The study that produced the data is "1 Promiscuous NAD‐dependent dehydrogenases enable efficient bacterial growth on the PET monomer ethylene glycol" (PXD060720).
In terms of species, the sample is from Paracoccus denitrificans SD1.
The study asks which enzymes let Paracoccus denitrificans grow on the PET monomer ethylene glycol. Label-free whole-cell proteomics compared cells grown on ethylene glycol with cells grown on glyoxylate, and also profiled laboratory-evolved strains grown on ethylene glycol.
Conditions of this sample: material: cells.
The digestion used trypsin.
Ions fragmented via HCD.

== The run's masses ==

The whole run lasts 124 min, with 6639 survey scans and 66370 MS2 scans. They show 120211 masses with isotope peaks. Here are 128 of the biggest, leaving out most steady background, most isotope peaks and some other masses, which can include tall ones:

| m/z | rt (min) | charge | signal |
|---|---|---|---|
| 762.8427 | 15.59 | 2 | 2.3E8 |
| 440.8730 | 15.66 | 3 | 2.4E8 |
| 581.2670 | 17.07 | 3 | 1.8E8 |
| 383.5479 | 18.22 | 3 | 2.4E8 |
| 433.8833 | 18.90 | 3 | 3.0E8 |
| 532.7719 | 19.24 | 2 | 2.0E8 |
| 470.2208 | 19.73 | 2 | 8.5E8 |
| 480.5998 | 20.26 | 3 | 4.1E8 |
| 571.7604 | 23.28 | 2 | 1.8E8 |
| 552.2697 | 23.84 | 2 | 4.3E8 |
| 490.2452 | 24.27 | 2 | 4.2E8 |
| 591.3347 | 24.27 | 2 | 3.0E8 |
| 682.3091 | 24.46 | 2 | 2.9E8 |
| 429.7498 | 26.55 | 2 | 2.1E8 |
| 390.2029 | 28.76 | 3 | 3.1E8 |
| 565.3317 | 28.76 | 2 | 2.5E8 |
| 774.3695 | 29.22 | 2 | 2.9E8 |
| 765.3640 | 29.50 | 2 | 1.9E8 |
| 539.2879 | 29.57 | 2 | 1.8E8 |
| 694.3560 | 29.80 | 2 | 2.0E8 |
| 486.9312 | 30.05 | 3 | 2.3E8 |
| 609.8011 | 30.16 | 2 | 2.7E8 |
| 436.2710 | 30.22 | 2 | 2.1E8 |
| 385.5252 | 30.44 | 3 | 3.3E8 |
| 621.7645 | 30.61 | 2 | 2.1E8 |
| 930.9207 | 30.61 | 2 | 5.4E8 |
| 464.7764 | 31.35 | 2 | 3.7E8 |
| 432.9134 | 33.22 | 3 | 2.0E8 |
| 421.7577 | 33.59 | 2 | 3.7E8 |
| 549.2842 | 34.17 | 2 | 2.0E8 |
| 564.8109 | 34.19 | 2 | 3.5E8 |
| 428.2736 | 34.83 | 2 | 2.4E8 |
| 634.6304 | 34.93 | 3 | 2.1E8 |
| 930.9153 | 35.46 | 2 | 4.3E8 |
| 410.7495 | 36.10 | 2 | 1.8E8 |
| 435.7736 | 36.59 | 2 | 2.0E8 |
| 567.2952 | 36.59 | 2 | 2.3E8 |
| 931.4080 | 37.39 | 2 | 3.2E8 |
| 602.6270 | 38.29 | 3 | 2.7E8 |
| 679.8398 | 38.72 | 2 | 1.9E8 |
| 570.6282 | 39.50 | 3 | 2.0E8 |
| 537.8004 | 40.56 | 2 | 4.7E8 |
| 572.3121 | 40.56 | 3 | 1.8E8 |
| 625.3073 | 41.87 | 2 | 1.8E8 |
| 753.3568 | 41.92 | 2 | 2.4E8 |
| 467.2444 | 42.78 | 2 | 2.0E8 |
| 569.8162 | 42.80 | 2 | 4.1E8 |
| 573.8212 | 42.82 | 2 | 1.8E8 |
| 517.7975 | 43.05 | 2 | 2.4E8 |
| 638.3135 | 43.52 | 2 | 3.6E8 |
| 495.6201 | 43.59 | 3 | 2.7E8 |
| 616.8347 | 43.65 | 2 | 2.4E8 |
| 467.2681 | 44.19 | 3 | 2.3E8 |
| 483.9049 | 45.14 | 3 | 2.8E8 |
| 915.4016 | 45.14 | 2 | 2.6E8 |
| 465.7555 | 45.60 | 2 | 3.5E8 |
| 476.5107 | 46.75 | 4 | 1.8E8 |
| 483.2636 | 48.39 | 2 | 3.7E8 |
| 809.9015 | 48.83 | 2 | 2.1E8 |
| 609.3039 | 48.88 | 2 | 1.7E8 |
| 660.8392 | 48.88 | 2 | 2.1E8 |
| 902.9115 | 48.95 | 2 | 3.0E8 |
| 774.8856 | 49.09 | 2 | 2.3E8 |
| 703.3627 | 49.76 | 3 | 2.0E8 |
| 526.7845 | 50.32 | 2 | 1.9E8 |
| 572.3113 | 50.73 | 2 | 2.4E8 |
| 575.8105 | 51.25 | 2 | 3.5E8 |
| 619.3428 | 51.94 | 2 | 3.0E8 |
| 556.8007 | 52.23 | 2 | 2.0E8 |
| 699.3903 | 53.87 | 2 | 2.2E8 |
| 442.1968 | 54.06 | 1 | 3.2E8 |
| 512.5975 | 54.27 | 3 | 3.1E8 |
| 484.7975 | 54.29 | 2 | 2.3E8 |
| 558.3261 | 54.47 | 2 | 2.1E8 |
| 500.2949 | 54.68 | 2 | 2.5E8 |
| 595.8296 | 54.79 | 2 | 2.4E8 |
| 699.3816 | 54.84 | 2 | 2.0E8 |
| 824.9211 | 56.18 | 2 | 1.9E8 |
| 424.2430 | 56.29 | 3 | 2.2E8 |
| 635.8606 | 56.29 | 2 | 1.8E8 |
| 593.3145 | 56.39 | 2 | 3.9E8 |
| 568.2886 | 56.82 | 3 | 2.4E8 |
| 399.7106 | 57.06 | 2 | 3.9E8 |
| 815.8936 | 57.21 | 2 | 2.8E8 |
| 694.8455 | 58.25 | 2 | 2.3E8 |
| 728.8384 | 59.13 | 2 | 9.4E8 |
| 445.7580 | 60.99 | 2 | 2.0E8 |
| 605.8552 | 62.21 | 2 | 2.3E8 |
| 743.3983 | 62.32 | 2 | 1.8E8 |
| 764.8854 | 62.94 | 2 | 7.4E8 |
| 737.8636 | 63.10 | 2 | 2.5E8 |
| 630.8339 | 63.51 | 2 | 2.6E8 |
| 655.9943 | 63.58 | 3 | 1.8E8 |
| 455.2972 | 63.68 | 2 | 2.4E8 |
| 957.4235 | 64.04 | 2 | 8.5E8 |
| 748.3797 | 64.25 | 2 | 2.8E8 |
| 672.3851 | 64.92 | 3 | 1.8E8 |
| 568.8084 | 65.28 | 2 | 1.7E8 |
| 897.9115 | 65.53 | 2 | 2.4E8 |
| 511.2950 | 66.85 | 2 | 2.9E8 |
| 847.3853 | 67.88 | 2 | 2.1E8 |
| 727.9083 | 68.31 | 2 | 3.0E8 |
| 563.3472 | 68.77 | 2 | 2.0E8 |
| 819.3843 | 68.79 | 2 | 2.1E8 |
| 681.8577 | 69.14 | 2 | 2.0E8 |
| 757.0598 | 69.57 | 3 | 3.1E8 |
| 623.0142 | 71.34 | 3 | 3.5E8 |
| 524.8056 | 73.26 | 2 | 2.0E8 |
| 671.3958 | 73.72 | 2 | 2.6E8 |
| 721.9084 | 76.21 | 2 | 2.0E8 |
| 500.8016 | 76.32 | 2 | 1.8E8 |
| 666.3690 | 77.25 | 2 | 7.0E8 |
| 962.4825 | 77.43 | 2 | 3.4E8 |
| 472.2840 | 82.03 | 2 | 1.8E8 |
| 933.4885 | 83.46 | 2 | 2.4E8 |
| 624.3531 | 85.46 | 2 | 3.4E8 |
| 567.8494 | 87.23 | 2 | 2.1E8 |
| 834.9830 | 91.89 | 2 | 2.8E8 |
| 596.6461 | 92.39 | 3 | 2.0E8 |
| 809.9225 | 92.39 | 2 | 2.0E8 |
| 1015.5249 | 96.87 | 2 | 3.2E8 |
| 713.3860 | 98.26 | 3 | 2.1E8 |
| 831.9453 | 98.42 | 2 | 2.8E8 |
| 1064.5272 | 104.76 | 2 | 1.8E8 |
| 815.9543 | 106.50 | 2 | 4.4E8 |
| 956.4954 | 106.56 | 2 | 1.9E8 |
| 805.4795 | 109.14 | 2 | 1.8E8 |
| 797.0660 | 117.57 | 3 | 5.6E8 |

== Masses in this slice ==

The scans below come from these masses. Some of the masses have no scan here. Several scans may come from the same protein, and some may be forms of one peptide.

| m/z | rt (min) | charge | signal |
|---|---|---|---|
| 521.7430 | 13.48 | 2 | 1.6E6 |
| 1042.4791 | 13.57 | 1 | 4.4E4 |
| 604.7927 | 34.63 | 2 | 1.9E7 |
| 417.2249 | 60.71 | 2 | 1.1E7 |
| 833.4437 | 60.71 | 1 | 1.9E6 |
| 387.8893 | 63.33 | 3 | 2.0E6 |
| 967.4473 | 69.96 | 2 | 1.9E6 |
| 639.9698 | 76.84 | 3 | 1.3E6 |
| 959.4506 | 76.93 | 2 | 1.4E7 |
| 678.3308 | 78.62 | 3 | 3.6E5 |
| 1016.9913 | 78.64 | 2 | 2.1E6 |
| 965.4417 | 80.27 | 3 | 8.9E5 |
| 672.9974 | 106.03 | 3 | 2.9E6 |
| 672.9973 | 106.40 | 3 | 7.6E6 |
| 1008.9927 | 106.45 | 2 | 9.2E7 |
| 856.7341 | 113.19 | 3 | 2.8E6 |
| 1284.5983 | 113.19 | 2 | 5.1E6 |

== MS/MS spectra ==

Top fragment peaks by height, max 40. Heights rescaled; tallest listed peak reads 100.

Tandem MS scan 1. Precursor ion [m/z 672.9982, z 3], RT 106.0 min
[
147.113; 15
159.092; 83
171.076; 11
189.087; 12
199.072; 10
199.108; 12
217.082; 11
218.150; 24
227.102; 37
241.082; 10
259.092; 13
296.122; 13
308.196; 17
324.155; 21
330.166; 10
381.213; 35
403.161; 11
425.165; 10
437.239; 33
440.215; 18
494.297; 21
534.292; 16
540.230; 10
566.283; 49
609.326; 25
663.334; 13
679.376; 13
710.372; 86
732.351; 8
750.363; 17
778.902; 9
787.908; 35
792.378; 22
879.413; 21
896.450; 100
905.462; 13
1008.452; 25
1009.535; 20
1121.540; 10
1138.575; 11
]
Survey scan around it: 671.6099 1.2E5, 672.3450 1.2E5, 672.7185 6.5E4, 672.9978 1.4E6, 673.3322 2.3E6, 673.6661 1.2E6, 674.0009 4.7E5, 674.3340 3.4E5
Candidate sequences:
- ESPEPPLEELWTDIYAK 0.99
Ions assigned:
896.450: y7
710.372: y6
159.092: Imm-W
566.283: PPLEE internal
227.102: PE internal
787.908: y13^2
381.213: y3
437.239: EPPL internal
609.326: y5
1008.452: b9
218.150: y2
324.155: PEP internal
879.413: b8
494.297: y4
1009.535: y8
440.215: y7-17^2
308.196: PPL internal
750.363: b7
534.292: PEPPL internal
147.113: y1
296.122: b3-18
259.092: EE internal
663.334: PEPPLE internal
189.087: a2
199.108: PE-28 internal
217.082: b2
1138.575: y9
403.161: WTD internal
425.165: b4-18
1121.540: b10
540.230: b5
330.166: TDI internal
241.082: EE-18 internal
199.072: b2-18
778.902: y13-18^2
732.351: b7-18

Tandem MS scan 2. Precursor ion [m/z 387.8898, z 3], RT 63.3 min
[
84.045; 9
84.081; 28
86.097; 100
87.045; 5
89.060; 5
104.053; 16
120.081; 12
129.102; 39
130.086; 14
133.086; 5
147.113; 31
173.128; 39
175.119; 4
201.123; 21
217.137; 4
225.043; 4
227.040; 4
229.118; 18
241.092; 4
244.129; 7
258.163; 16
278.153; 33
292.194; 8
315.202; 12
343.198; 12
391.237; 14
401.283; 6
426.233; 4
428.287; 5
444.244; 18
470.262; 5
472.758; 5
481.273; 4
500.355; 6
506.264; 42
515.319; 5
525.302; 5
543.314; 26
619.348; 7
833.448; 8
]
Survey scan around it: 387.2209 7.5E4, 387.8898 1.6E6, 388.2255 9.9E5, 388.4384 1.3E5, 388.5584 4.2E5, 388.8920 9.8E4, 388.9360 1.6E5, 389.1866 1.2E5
Candidate sequences:
- TVKDVLDLMK 0.99
Ions assigned:
86.097: Imm-L/I
506.264: y4
173.128: a2
129.102: y1-18
278.153: y2
147.113: y1
84.081: Imm-K-17
543.314: b5
201.123: b2
444.244: b4
229.118: LD internal
104.053: Imm-M
391.237: y3
130.086: y1-17
343.198: VKD internal
833.448: y7
619.348: y5
244.129: KD internal
525.302: b5-18
472.758: y8-17^2
515.319: a5
481.273: y8^2
426.233: b4-18

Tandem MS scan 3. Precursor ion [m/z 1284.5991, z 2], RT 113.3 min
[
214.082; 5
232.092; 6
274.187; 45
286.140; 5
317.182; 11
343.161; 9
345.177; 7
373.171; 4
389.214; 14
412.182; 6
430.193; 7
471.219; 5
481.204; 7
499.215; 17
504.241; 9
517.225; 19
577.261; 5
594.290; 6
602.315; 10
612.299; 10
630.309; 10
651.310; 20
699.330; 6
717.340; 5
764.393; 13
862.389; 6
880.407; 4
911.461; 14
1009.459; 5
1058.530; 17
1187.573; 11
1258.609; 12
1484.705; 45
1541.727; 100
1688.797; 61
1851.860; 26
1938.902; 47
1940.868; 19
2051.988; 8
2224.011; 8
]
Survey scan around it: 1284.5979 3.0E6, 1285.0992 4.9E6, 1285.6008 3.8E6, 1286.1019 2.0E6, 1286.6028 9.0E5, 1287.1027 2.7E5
Candidate sequences:
- SSGIGDISYFGPEAEFFLFDDVR 0.99
Ions assigned:
1541.727: y13
1688.797: y14
1938.902: y16
1484.705: y12
274.187: y2
1851.860: y15
651.310: y5
517.225: b6
1058.530: y8
499.215: b6-18
911.461: y7
389.214: y3
764.393: y6
1258.609: y10
1187.573: y9
317.182: a4
630.309: b7
602.315: a7
612.299: b7-18
504.241: y4
343.161: GIGD internal
2224.011: y19
2051.988: y17
345.177: b4
232.092: b3
862.389: b9-18
699.330: b8-18
214.082: b3-18
1009.459: b10-18
286.140: IGD internal
717.340: b8
880.407: b9
373.171: GDIS internal

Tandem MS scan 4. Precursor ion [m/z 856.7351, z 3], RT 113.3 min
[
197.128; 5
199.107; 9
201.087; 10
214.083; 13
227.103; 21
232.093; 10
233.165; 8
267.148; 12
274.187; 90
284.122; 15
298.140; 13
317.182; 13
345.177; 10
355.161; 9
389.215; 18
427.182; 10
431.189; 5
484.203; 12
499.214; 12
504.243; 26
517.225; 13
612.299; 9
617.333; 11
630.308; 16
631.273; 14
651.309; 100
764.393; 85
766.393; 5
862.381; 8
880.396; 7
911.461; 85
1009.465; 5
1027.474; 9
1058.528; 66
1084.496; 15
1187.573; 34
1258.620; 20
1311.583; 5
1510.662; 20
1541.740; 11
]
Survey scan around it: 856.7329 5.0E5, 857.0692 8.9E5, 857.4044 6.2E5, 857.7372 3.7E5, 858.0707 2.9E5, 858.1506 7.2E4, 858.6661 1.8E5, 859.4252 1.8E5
The same neutral mass as scan 3, at another charge and at about the same time. The peaks in common include that scan's y4, y5, y6, y7, y8, y9, y10 and y13.
Candidate sequences:
- SSGIGDISYFGPEAEFFLFDDVR 0.99
Ions assigned:
651.309: y5
274.187: y2
764.393: y6
911.461: y7
1058.528: y8
1187.573: y9
504.243: y4
227.103: PE internal
1510.662: b15
1258.620: y10
389.215: y3
630.308: b7
284.122: GPE internal
1084.496: b11
214.083: b3-18
317.182: a4
517.225: b6
298.140: PEA internal
499.214: b6-18
1541.740: y13
427.182: PEAE internal
345.177: b4
232.093: b3
201.087: EA internal
355.161: GPEA internal
612.299: b7-18
1027.474: b10
199.107: PE-28 internal
880.396: b9
431.189: FGPE internal
1009.465: b10-18

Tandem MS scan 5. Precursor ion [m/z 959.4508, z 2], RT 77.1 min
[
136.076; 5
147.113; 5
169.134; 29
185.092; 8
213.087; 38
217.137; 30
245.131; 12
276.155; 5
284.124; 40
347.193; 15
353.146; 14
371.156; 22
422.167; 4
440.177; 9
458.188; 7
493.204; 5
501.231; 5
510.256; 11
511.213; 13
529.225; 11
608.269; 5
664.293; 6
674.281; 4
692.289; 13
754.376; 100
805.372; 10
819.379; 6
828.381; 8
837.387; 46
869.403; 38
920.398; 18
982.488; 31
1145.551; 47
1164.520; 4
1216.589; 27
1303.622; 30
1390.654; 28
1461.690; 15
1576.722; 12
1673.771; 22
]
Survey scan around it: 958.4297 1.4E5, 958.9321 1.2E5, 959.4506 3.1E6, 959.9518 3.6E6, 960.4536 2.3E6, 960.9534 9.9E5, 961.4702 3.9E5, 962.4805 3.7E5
Candidate sequences:
- LMPDASSAYIDPFYAEK 0.99
Ions assigned:
754.376: y6
1145.551: y9
837.387: y15^2
284.124: PDA internal
869.403: y7
213.087: PD internal
982.488: y8
217.137: a2
1303.622: y11
1390.654: y12
1216.589: y10
1673.771: y15
371.156: PDAS internal
1461.690: y13
347.193: y3
245.131: b2
1576.722: y14
510.256: y4
529.225: PDASSA internal
828.381: y15-18^2
185.092: PD-28 internal
458.188: PDASS internal
147.113: y1
276.155: y2
136.076: Imm-Y
608.269: PFYAE internal
1164.520: b11

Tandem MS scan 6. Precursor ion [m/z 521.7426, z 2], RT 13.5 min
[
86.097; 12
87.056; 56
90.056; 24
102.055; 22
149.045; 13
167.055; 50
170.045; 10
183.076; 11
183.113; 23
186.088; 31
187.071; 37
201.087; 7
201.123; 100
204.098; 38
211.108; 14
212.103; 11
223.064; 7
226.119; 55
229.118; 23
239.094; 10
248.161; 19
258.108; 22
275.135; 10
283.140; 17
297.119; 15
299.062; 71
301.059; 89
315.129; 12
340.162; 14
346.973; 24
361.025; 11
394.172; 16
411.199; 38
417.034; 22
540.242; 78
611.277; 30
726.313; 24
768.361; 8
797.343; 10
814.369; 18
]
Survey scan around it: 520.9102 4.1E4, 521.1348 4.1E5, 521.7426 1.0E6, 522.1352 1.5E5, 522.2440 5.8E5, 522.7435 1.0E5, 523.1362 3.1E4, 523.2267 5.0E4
Candidate sequences:
- EVPQGGAEANA 0.90
Ions assigned:
201.123: a2
540.242: PQGGAE internal
87.056: Imm-N
411.199: PQGGA internal
204.098: y2
187.071: y2-17
186.088: y2-18
90.056: y1
229.118: b2
102.055: a1
258.108: y3-17
814.369: y9
283.140: PQG internal
297.119: EAN-18 internal
211.108: b2-18
340.162: PQGG internal
315.129: EAN internal
275.135: y3
797.343: y9-17

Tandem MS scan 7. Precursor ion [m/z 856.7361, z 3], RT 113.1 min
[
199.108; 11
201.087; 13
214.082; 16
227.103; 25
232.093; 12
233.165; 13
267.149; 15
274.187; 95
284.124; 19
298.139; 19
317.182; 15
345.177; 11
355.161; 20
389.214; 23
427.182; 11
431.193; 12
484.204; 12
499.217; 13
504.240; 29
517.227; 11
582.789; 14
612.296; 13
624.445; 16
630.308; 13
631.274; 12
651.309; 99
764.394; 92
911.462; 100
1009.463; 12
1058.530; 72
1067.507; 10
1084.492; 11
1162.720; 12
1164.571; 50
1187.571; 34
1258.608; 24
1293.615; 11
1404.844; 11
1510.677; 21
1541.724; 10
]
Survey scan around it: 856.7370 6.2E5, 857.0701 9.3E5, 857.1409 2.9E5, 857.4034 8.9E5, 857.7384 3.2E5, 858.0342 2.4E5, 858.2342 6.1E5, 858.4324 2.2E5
Same neutral mass as scan 3, at another charge and at about the same time. Recurring here: that scan's y4, y5, y6, y7, y8, y9, y10 and y13.
Candidate sequences:
- SSGIGDISYFGPEAEFFLFDDVR 0.99
Ions assigned:
911.462: y7
651.309: y5
274.187: y2
764.394: y6
1058.530: y8
1187.571: y9
504.240: y4
227.103: PE internal
1258.608: y10
389.214: y3
1510.677: b15
355.161: GPEA internal
284.124: GPE internal
298.139: PEA internal
214.082: b3-18
317.182: a4
499.217: b6-18
630.308: b7
201.087: EA internal
612.296: b7-18
431.193: FGPE internal
232.093: b3
1009.463: b10-18
345.177: b4
517.227: b6
427.182: PEAE internal
199.108: PE-28 internal
1084.492: b11
1541.724: y13

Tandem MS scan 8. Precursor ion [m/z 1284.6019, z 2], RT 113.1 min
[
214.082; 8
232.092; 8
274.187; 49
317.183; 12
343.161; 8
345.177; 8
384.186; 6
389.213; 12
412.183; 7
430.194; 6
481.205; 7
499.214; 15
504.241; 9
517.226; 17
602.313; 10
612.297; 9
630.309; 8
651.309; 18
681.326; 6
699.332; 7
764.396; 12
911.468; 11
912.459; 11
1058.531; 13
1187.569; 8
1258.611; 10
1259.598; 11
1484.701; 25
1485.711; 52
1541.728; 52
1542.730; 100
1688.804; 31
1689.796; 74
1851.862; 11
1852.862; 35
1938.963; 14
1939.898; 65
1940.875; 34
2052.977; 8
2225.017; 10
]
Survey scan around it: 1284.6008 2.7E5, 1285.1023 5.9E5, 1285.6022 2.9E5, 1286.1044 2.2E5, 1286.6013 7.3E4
Same neutral mass as scan 7, at another charge and at about the same time. Shared peaks include that scan's y4, y5, y6, y7, y8, y9, y10 and y13.
Candidate sequences:
- SSGIGDISYFGPEAEFFLFDDVR 0.99
Ions assigned:
1541.728: y13
274.187: y2
1688.804: y14
1484.701: y12
651.309: y5
517.226: b6
499.214: b6-18
1058.531: y8
317.183: a4
764.396: y6
389.213: y3
911.468: y7
1851.862: y15
1258.611: y10
602.313: a7
504.241: y4
612.297: b7-18
630.309: b7
214.082: b3-18
1187.569: y9
343.161: GIGD internal
345.177: b4
232.092: b3
699.332: b8-18
384.186: b5-18

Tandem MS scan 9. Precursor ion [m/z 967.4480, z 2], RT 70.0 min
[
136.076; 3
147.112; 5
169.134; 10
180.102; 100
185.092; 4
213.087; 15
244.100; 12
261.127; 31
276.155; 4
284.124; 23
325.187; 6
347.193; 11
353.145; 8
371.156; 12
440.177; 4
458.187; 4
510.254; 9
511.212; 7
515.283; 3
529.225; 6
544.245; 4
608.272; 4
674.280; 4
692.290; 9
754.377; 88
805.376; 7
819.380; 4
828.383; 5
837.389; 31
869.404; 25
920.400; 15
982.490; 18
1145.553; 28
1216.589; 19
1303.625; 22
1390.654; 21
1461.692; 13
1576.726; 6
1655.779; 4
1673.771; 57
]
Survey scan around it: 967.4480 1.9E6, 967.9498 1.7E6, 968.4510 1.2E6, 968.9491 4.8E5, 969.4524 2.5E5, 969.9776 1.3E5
Against scan 5, this peptide measures about 15.99 Da heavier. Shared peaks include that scan's y9, y10, y11, y12, y13, y14, y15 and y15^2. Shifted by that mass: that scan's b2 to 261.127.
Candidate sequences:
- LM(ox)PDASSAYIDPFYAEK 0.99
Ions assigned:
754.377: y6
1673.771: y15
837.389: y15^2
261.127: b2
1145.553: y9
869.404: y7
284.124: PDA internal
1303.625: y11
1390.654: y12
1216.589: y10
982.490: y8
213.087: PD internal
1461.692: y13
371.156: PDAS internal
347.193: y3
510.254: y4
529.225: PDASSA internal
1576.726: y14
828.383: y15-18^2
147.112: y1
608.272: PFYAE internal
276.155: y2
458.187: PDASS internal
185.092: PD-28 internal
544.245: b5
136.076: Imm-Y

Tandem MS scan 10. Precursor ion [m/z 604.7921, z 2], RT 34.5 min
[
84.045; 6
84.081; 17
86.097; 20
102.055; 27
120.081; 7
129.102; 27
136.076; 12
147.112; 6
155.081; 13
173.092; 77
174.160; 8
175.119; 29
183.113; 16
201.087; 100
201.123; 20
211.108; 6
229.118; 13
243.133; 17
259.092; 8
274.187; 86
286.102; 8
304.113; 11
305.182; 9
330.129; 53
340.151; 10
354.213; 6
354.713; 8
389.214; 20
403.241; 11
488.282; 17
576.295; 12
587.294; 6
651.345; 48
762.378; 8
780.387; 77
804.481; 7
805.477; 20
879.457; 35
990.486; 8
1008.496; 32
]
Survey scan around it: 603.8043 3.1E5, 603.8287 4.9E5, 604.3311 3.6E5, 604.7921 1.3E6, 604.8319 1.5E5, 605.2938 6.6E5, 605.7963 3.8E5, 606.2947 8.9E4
Candidate sequences:
- AEEVEYVDVR 0.99
Ions assigned:
201.087: b2
274.187: y2
780.387: y6
173.092: a2
330.129: b3
651.345: y5
879.457: y7
1008.496: y8
175.119: y1
102.055: Imm-E
201.123: EV-28 internal
389.214: y3
488.282: y4
229.118: EV internal
136.076: Imm-Y
259.092: EE internal
762.378: y6-18
990.486: y8-18
84.045: Imm-E-18
211.108: EV-18 internal

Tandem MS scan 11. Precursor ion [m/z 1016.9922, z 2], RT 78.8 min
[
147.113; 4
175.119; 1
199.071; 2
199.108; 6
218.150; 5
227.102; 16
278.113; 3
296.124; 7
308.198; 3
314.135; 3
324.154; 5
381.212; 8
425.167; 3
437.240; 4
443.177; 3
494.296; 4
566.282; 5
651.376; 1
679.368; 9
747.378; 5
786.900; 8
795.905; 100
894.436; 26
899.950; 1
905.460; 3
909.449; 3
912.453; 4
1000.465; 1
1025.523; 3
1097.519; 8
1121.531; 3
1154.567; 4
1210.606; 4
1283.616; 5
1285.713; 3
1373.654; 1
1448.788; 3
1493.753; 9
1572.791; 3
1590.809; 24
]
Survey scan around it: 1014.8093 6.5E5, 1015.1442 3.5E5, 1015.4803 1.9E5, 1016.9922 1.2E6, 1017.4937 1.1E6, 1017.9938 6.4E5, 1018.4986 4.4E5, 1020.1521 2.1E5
Against scan 1, the neutral mass is about 16.00 Da heavier. Recurring here: scan 1's b10, y1, y2, y3 and y4. Moved by the same mass, divided by the ion's charge: scan 1's y7 to 912.453, y8 to 1025.523, y9 to 1154.567, y13^2 to 795.905.
Candidate sequences:
- ESPEPPLEELW(ox)TDIYAK 0.70
Ions assigned:
795.905: y13^2
894.436: y7-18
1590.809: y13
227.102: PE internal
1493.753: y12
679.368: PPLEEL internal
786.900: y13-18^2
381.212: y3
296.124: b3-18
199.108: PE-28 internal
566.282: PPLEE internal
747.378: y12^2
218.150: y2
324.154: PEP internal
1283.616: y10
494.296: y4
912.453: y7
437.240: EPPL internal
1154.567: y9
147.113: y1
425.167: b4-18
1572.791: y13-18
308.198: PPL internal
443.177: b4
1121.531: b10
1025.523: y8
314.135: b3
199.071: b2-18
899.950: y15-18^2

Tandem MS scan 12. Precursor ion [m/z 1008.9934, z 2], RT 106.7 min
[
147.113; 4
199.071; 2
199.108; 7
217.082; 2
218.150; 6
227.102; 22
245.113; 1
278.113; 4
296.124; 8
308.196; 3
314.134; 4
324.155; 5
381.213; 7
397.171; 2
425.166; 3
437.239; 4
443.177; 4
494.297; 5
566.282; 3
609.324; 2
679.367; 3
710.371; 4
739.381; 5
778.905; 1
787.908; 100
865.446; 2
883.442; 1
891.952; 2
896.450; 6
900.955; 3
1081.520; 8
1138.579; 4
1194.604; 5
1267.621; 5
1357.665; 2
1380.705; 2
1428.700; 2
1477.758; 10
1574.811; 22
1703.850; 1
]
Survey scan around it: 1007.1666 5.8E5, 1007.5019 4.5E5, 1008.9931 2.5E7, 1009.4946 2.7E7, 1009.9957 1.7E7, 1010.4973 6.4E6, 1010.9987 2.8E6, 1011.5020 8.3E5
Same neutral mass as scan 1, at another charge. Recurring here: scan 1's y2, y3, y4, y5, y6, y7, y9 and y13^2.
Candidate sequences:
- ESPEPPLEELWTDIYAK 0.99
Ions assigned:
787.908: y13^2
227.102: PE internal
1574.811: y13
1477.758: y12
296.124: b3-18
199.108: PE-28 internal
381.213: y3
218.150: y2
896.450: y7
494.297: y4
324.155: PEP internal
739.381: y12^2
1267.621: y10
1138.579: y9
710.371: y6
437.239: EPPL internal
147.113: y1
443.177: b4
314.134: b3
425.166: b4-18
679.367: PPLEEL internal
566.282: PPLEE internal
900.955: y15^2
308.196: PPL internal
1380.705: y11
217.082: b2
609.324: y5
891.952: y15-18^2
199.071: b2-18
778.905: y13-18^2
1703.850: y14

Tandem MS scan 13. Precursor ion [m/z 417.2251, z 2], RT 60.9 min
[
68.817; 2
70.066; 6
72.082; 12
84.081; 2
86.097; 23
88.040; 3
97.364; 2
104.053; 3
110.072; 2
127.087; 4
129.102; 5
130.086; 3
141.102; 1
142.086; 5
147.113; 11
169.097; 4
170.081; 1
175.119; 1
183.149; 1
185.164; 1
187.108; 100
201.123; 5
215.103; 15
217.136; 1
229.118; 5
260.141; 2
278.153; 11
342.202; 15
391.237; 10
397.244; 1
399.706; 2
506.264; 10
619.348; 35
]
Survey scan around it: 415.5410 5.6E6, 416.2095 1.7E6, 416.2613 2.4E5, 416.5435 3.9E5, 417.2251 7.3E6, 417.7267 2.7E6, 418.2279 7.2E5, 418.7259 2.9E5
Relative to scan 2, the neutral mass is about 328.21 Da lighter. Recurring here: that scan's y1, y2, y3, y4 and y5. Shifted by that mass: scan 2's b5 to 215.103 (b2 here).
Candidate sequences:
- DVLDLMK 0.99
Ions assigned:
187.108: a2
619.348: y5
86.097: Imm-L/I
215.103: b2
342.202: LDL internal
72.082: Imm-V
278.153: y2
147.113: y1
506.264: y4
391.237: y3
201.123: LD-28 internal
129.102: y1-18
229.118: LD internal
88.040: a1
130.086: y1-17
104.053: Imm-M
84.081: Imm-K-17
260.141: y2-18

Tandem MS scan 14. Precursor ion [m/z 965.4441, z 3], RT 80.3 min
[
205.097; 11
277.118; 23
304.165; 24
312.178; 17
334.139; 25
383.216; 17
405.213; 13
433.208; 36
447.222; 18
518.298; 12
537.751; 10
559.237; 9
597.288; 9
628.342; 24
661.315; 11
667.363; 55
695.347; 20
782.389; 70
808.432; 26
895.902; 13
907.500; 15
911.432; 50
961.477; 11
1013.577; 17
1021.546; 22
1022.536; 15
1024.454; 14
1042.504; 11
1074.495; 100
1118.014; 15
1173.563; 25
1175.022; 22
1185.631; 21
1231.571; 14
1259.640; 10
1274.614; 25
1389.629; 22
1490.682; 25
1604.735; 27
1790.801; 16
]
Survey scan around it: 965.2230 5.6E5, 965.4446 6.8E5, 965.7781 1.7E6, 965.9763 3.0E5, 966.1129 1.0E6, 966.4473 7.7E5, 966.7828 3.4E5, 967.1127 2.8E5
Candidate sequences:
- VGFEIDSVDAAWNTDTVYEDGNLAHR 0.99
Ions assigned:
1074.495: y9
782.389: y7
667.363: y6
911.432: y8
433.208: b4
1604.735: y14
1173.563: y10
1274.614: y11
1490.682: y13
334.139: GFE internal
304.165: b3
277.118: FE internal
1175.022: y21^2
1389.629: y12
447.222: GFEI internal
312.178: y2
383.216: y3
1790.801: y15
1024.454: y18^2
1231.571: y22^2
895.902: y15^2
405.213: a4
661.315: b6
205.097: GF internal
537.751: y9^2
Apparently also in the isolation window: LHASAGSALVNPSYYELYADDAYTVGNSGLKPEINR, charge 4, m/z 964.72; its peaks: y5 628.342, b8 695.347, b9 808.432, b10 907.500, y9 1013.577, b11 1021.546

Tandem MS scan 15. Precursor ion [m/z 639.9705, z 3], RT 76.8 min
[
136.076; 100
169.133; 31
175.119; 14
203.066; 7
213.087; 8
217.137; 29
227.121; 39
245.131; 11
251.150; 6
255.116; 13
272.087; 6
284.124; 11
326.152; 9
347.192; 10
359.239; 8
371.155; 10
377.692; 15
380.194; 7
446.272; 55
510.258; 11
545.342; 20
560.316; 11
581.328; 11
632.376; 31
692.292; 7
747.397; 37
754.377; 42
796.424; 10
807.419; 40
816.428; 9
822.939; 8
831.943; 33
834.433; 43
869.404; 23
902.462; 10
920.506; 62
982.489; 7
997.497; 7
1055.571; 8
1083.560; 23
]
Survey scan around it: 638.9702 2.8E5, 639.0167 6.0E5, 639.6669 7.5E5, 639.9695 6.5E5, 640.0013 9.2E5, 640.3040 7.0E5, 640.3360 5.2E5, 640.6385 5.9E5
Same neutral mass as scan 5, at another charge and at about the same time. Recurring here: that scan's b2, y3, y4, y6, y7 and y8.
Candidate sequences:
- LMPDASSAYIDPFYAEK 0.90
Ions assigned:
136.076: Imm-Y
754.377: y6
227.121: b2-18
217.137: a2
869.404: y7
377.692: y6^2
284.124: PDA internal
510.258: y4
245.131: b2
371.155: PDAS internal
347.192: y3
982.489: y8

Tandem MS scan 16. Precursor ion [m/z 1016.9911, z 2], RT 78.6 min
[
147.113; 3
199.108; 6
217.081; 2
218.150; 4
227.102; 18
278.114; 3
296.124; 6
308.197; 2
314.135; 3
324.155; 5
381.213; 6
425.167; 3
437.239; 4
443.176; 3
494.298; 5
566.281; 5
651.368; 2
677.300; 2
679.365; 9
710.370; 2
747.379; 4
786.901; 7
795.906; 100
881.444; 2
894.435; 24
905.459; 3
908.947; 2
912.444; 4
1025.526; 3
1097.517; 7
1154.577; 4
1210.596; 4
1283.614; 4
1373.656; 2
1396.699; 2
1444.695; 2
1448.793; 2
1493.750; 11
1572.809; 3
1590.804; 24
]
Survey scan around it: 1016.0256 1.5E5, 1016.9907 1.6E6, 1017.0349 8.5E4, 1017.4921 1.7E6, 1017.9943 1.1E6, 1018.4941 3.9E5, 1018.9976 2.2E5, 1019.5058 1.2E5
Relative to scan 1, the neutral mass is about 15.99 Da heavier. The peaks in common include scan 1's b2, y1, y2, y3, y4 and y6. Shifted by that mass, divided by the ion's charge: scan 1's y7 to 912.444, y8 to 1025.526, y9 to 1154.577, y13^2 to 795.906.
Candidate sequences:
- ESPEPPLEELW(ox)TDIYAK 0.90
Ions assigned:
795.906: y13^2
1590.804: y13
894.435: y7-18
227.102: PE internal
1493.750: y12
679.365: PPLEEL internal
786.901: y13-18^2
381.213: y3
296.124: b3-18
199.108: PE-28 internal
566.281: PPLEE internal
324.155: PEP internal
494.298: y4
437.239: EPPL internal
218.150: y2
1154.577: y9
1283.614: y10
912.444: y7
747.379: y12^2
147.113: y1
314.135: b3
1025.526: y8
425.167: b4-18
443.176: b4
1396.699: y11
908.947: y15^2
308.197: PPL internal
710.370: y6
217.081: b2

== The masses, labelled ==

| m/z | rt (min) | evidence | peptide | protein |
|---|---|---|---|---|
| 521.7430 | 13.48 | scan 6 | EVPQGGAEANA | pdhA |
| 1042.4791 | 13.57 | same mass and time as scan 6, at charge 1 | EVPQGGAEANA | pdhA |
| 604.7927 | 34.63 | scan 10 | AEEVEYVDVR | Glutamine synthetase (A1BAI2) |
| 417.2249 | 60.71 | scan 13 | DVLDLMK | Glutamine synthetase (A1BAI2) |
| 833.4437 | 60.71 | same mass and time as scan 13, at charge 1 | DVLDLMK | Glutamine synthetase (A1BAI2) |
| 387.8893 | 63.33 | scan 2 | TVKDVLDLMK | Glutamine synthetase (A1BAI2) |
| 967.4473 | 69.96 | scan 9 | LM(ox)PDASSAYIDPFYAEK | Glutamine synthetase (A1BAI2) |
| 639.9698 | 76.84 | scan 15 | LMPDASSAYIDPFYAEK | Glutamine synthetase (A1BAI2) |
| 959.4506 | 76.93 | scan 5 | LMPDASSAYIDPFYAEK | Glutamine synthetase (A1BAI2) |
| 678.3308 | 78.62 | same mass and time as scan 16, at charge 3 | ESPEPPLEELW(ox)TDIYAK | pdhA |
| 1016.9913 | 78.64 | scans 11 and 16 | ESPEPPLEELW(ox)TDIYAK | pdhA |
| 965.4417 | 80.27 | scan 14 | VGFEIDSVDAAWNTDTVYEDGNLAHR | Glutamine synthetase (A1BAI2) |
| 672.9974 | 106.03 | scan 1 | ESPEPPLEELWTDIYAK | pdhA |
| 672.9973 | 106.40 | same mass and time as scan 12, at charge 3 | ESPEPPLEELWTDIYAK | pdhA |
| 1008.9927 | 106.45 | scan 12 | ESPEPPLEELWTDIYAK | pdhA |
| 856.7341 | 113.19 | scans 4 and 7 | SSGIGDISYFGPEAEFFLFDDVR | Glutamine synthetase (A1BAI2) |
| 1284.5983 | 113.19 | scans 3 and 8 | SSGIGDISYFGPEAEFFLFDDVR | Glutamine synthetase (A1BAI2) |

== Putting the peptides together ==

- Scans 1, 6, 12 and 16: 2 peptides of Pyruvate dehydrogenase E1 component subunit alpha (pdhA, A1B8W4). These scans cover residues 316-343 of its 343 residues. Scan 11 may belong here too.
- Scans 2, 3, 4, 5, 7, 8, 9, 10, 13, 14 and 15: 6 peptides of Glutamine synthetase (Pden_4462, A1BAI2). These scans cover residues 2-21, 68-84, 118-140 and 148-173 of its 468 residues.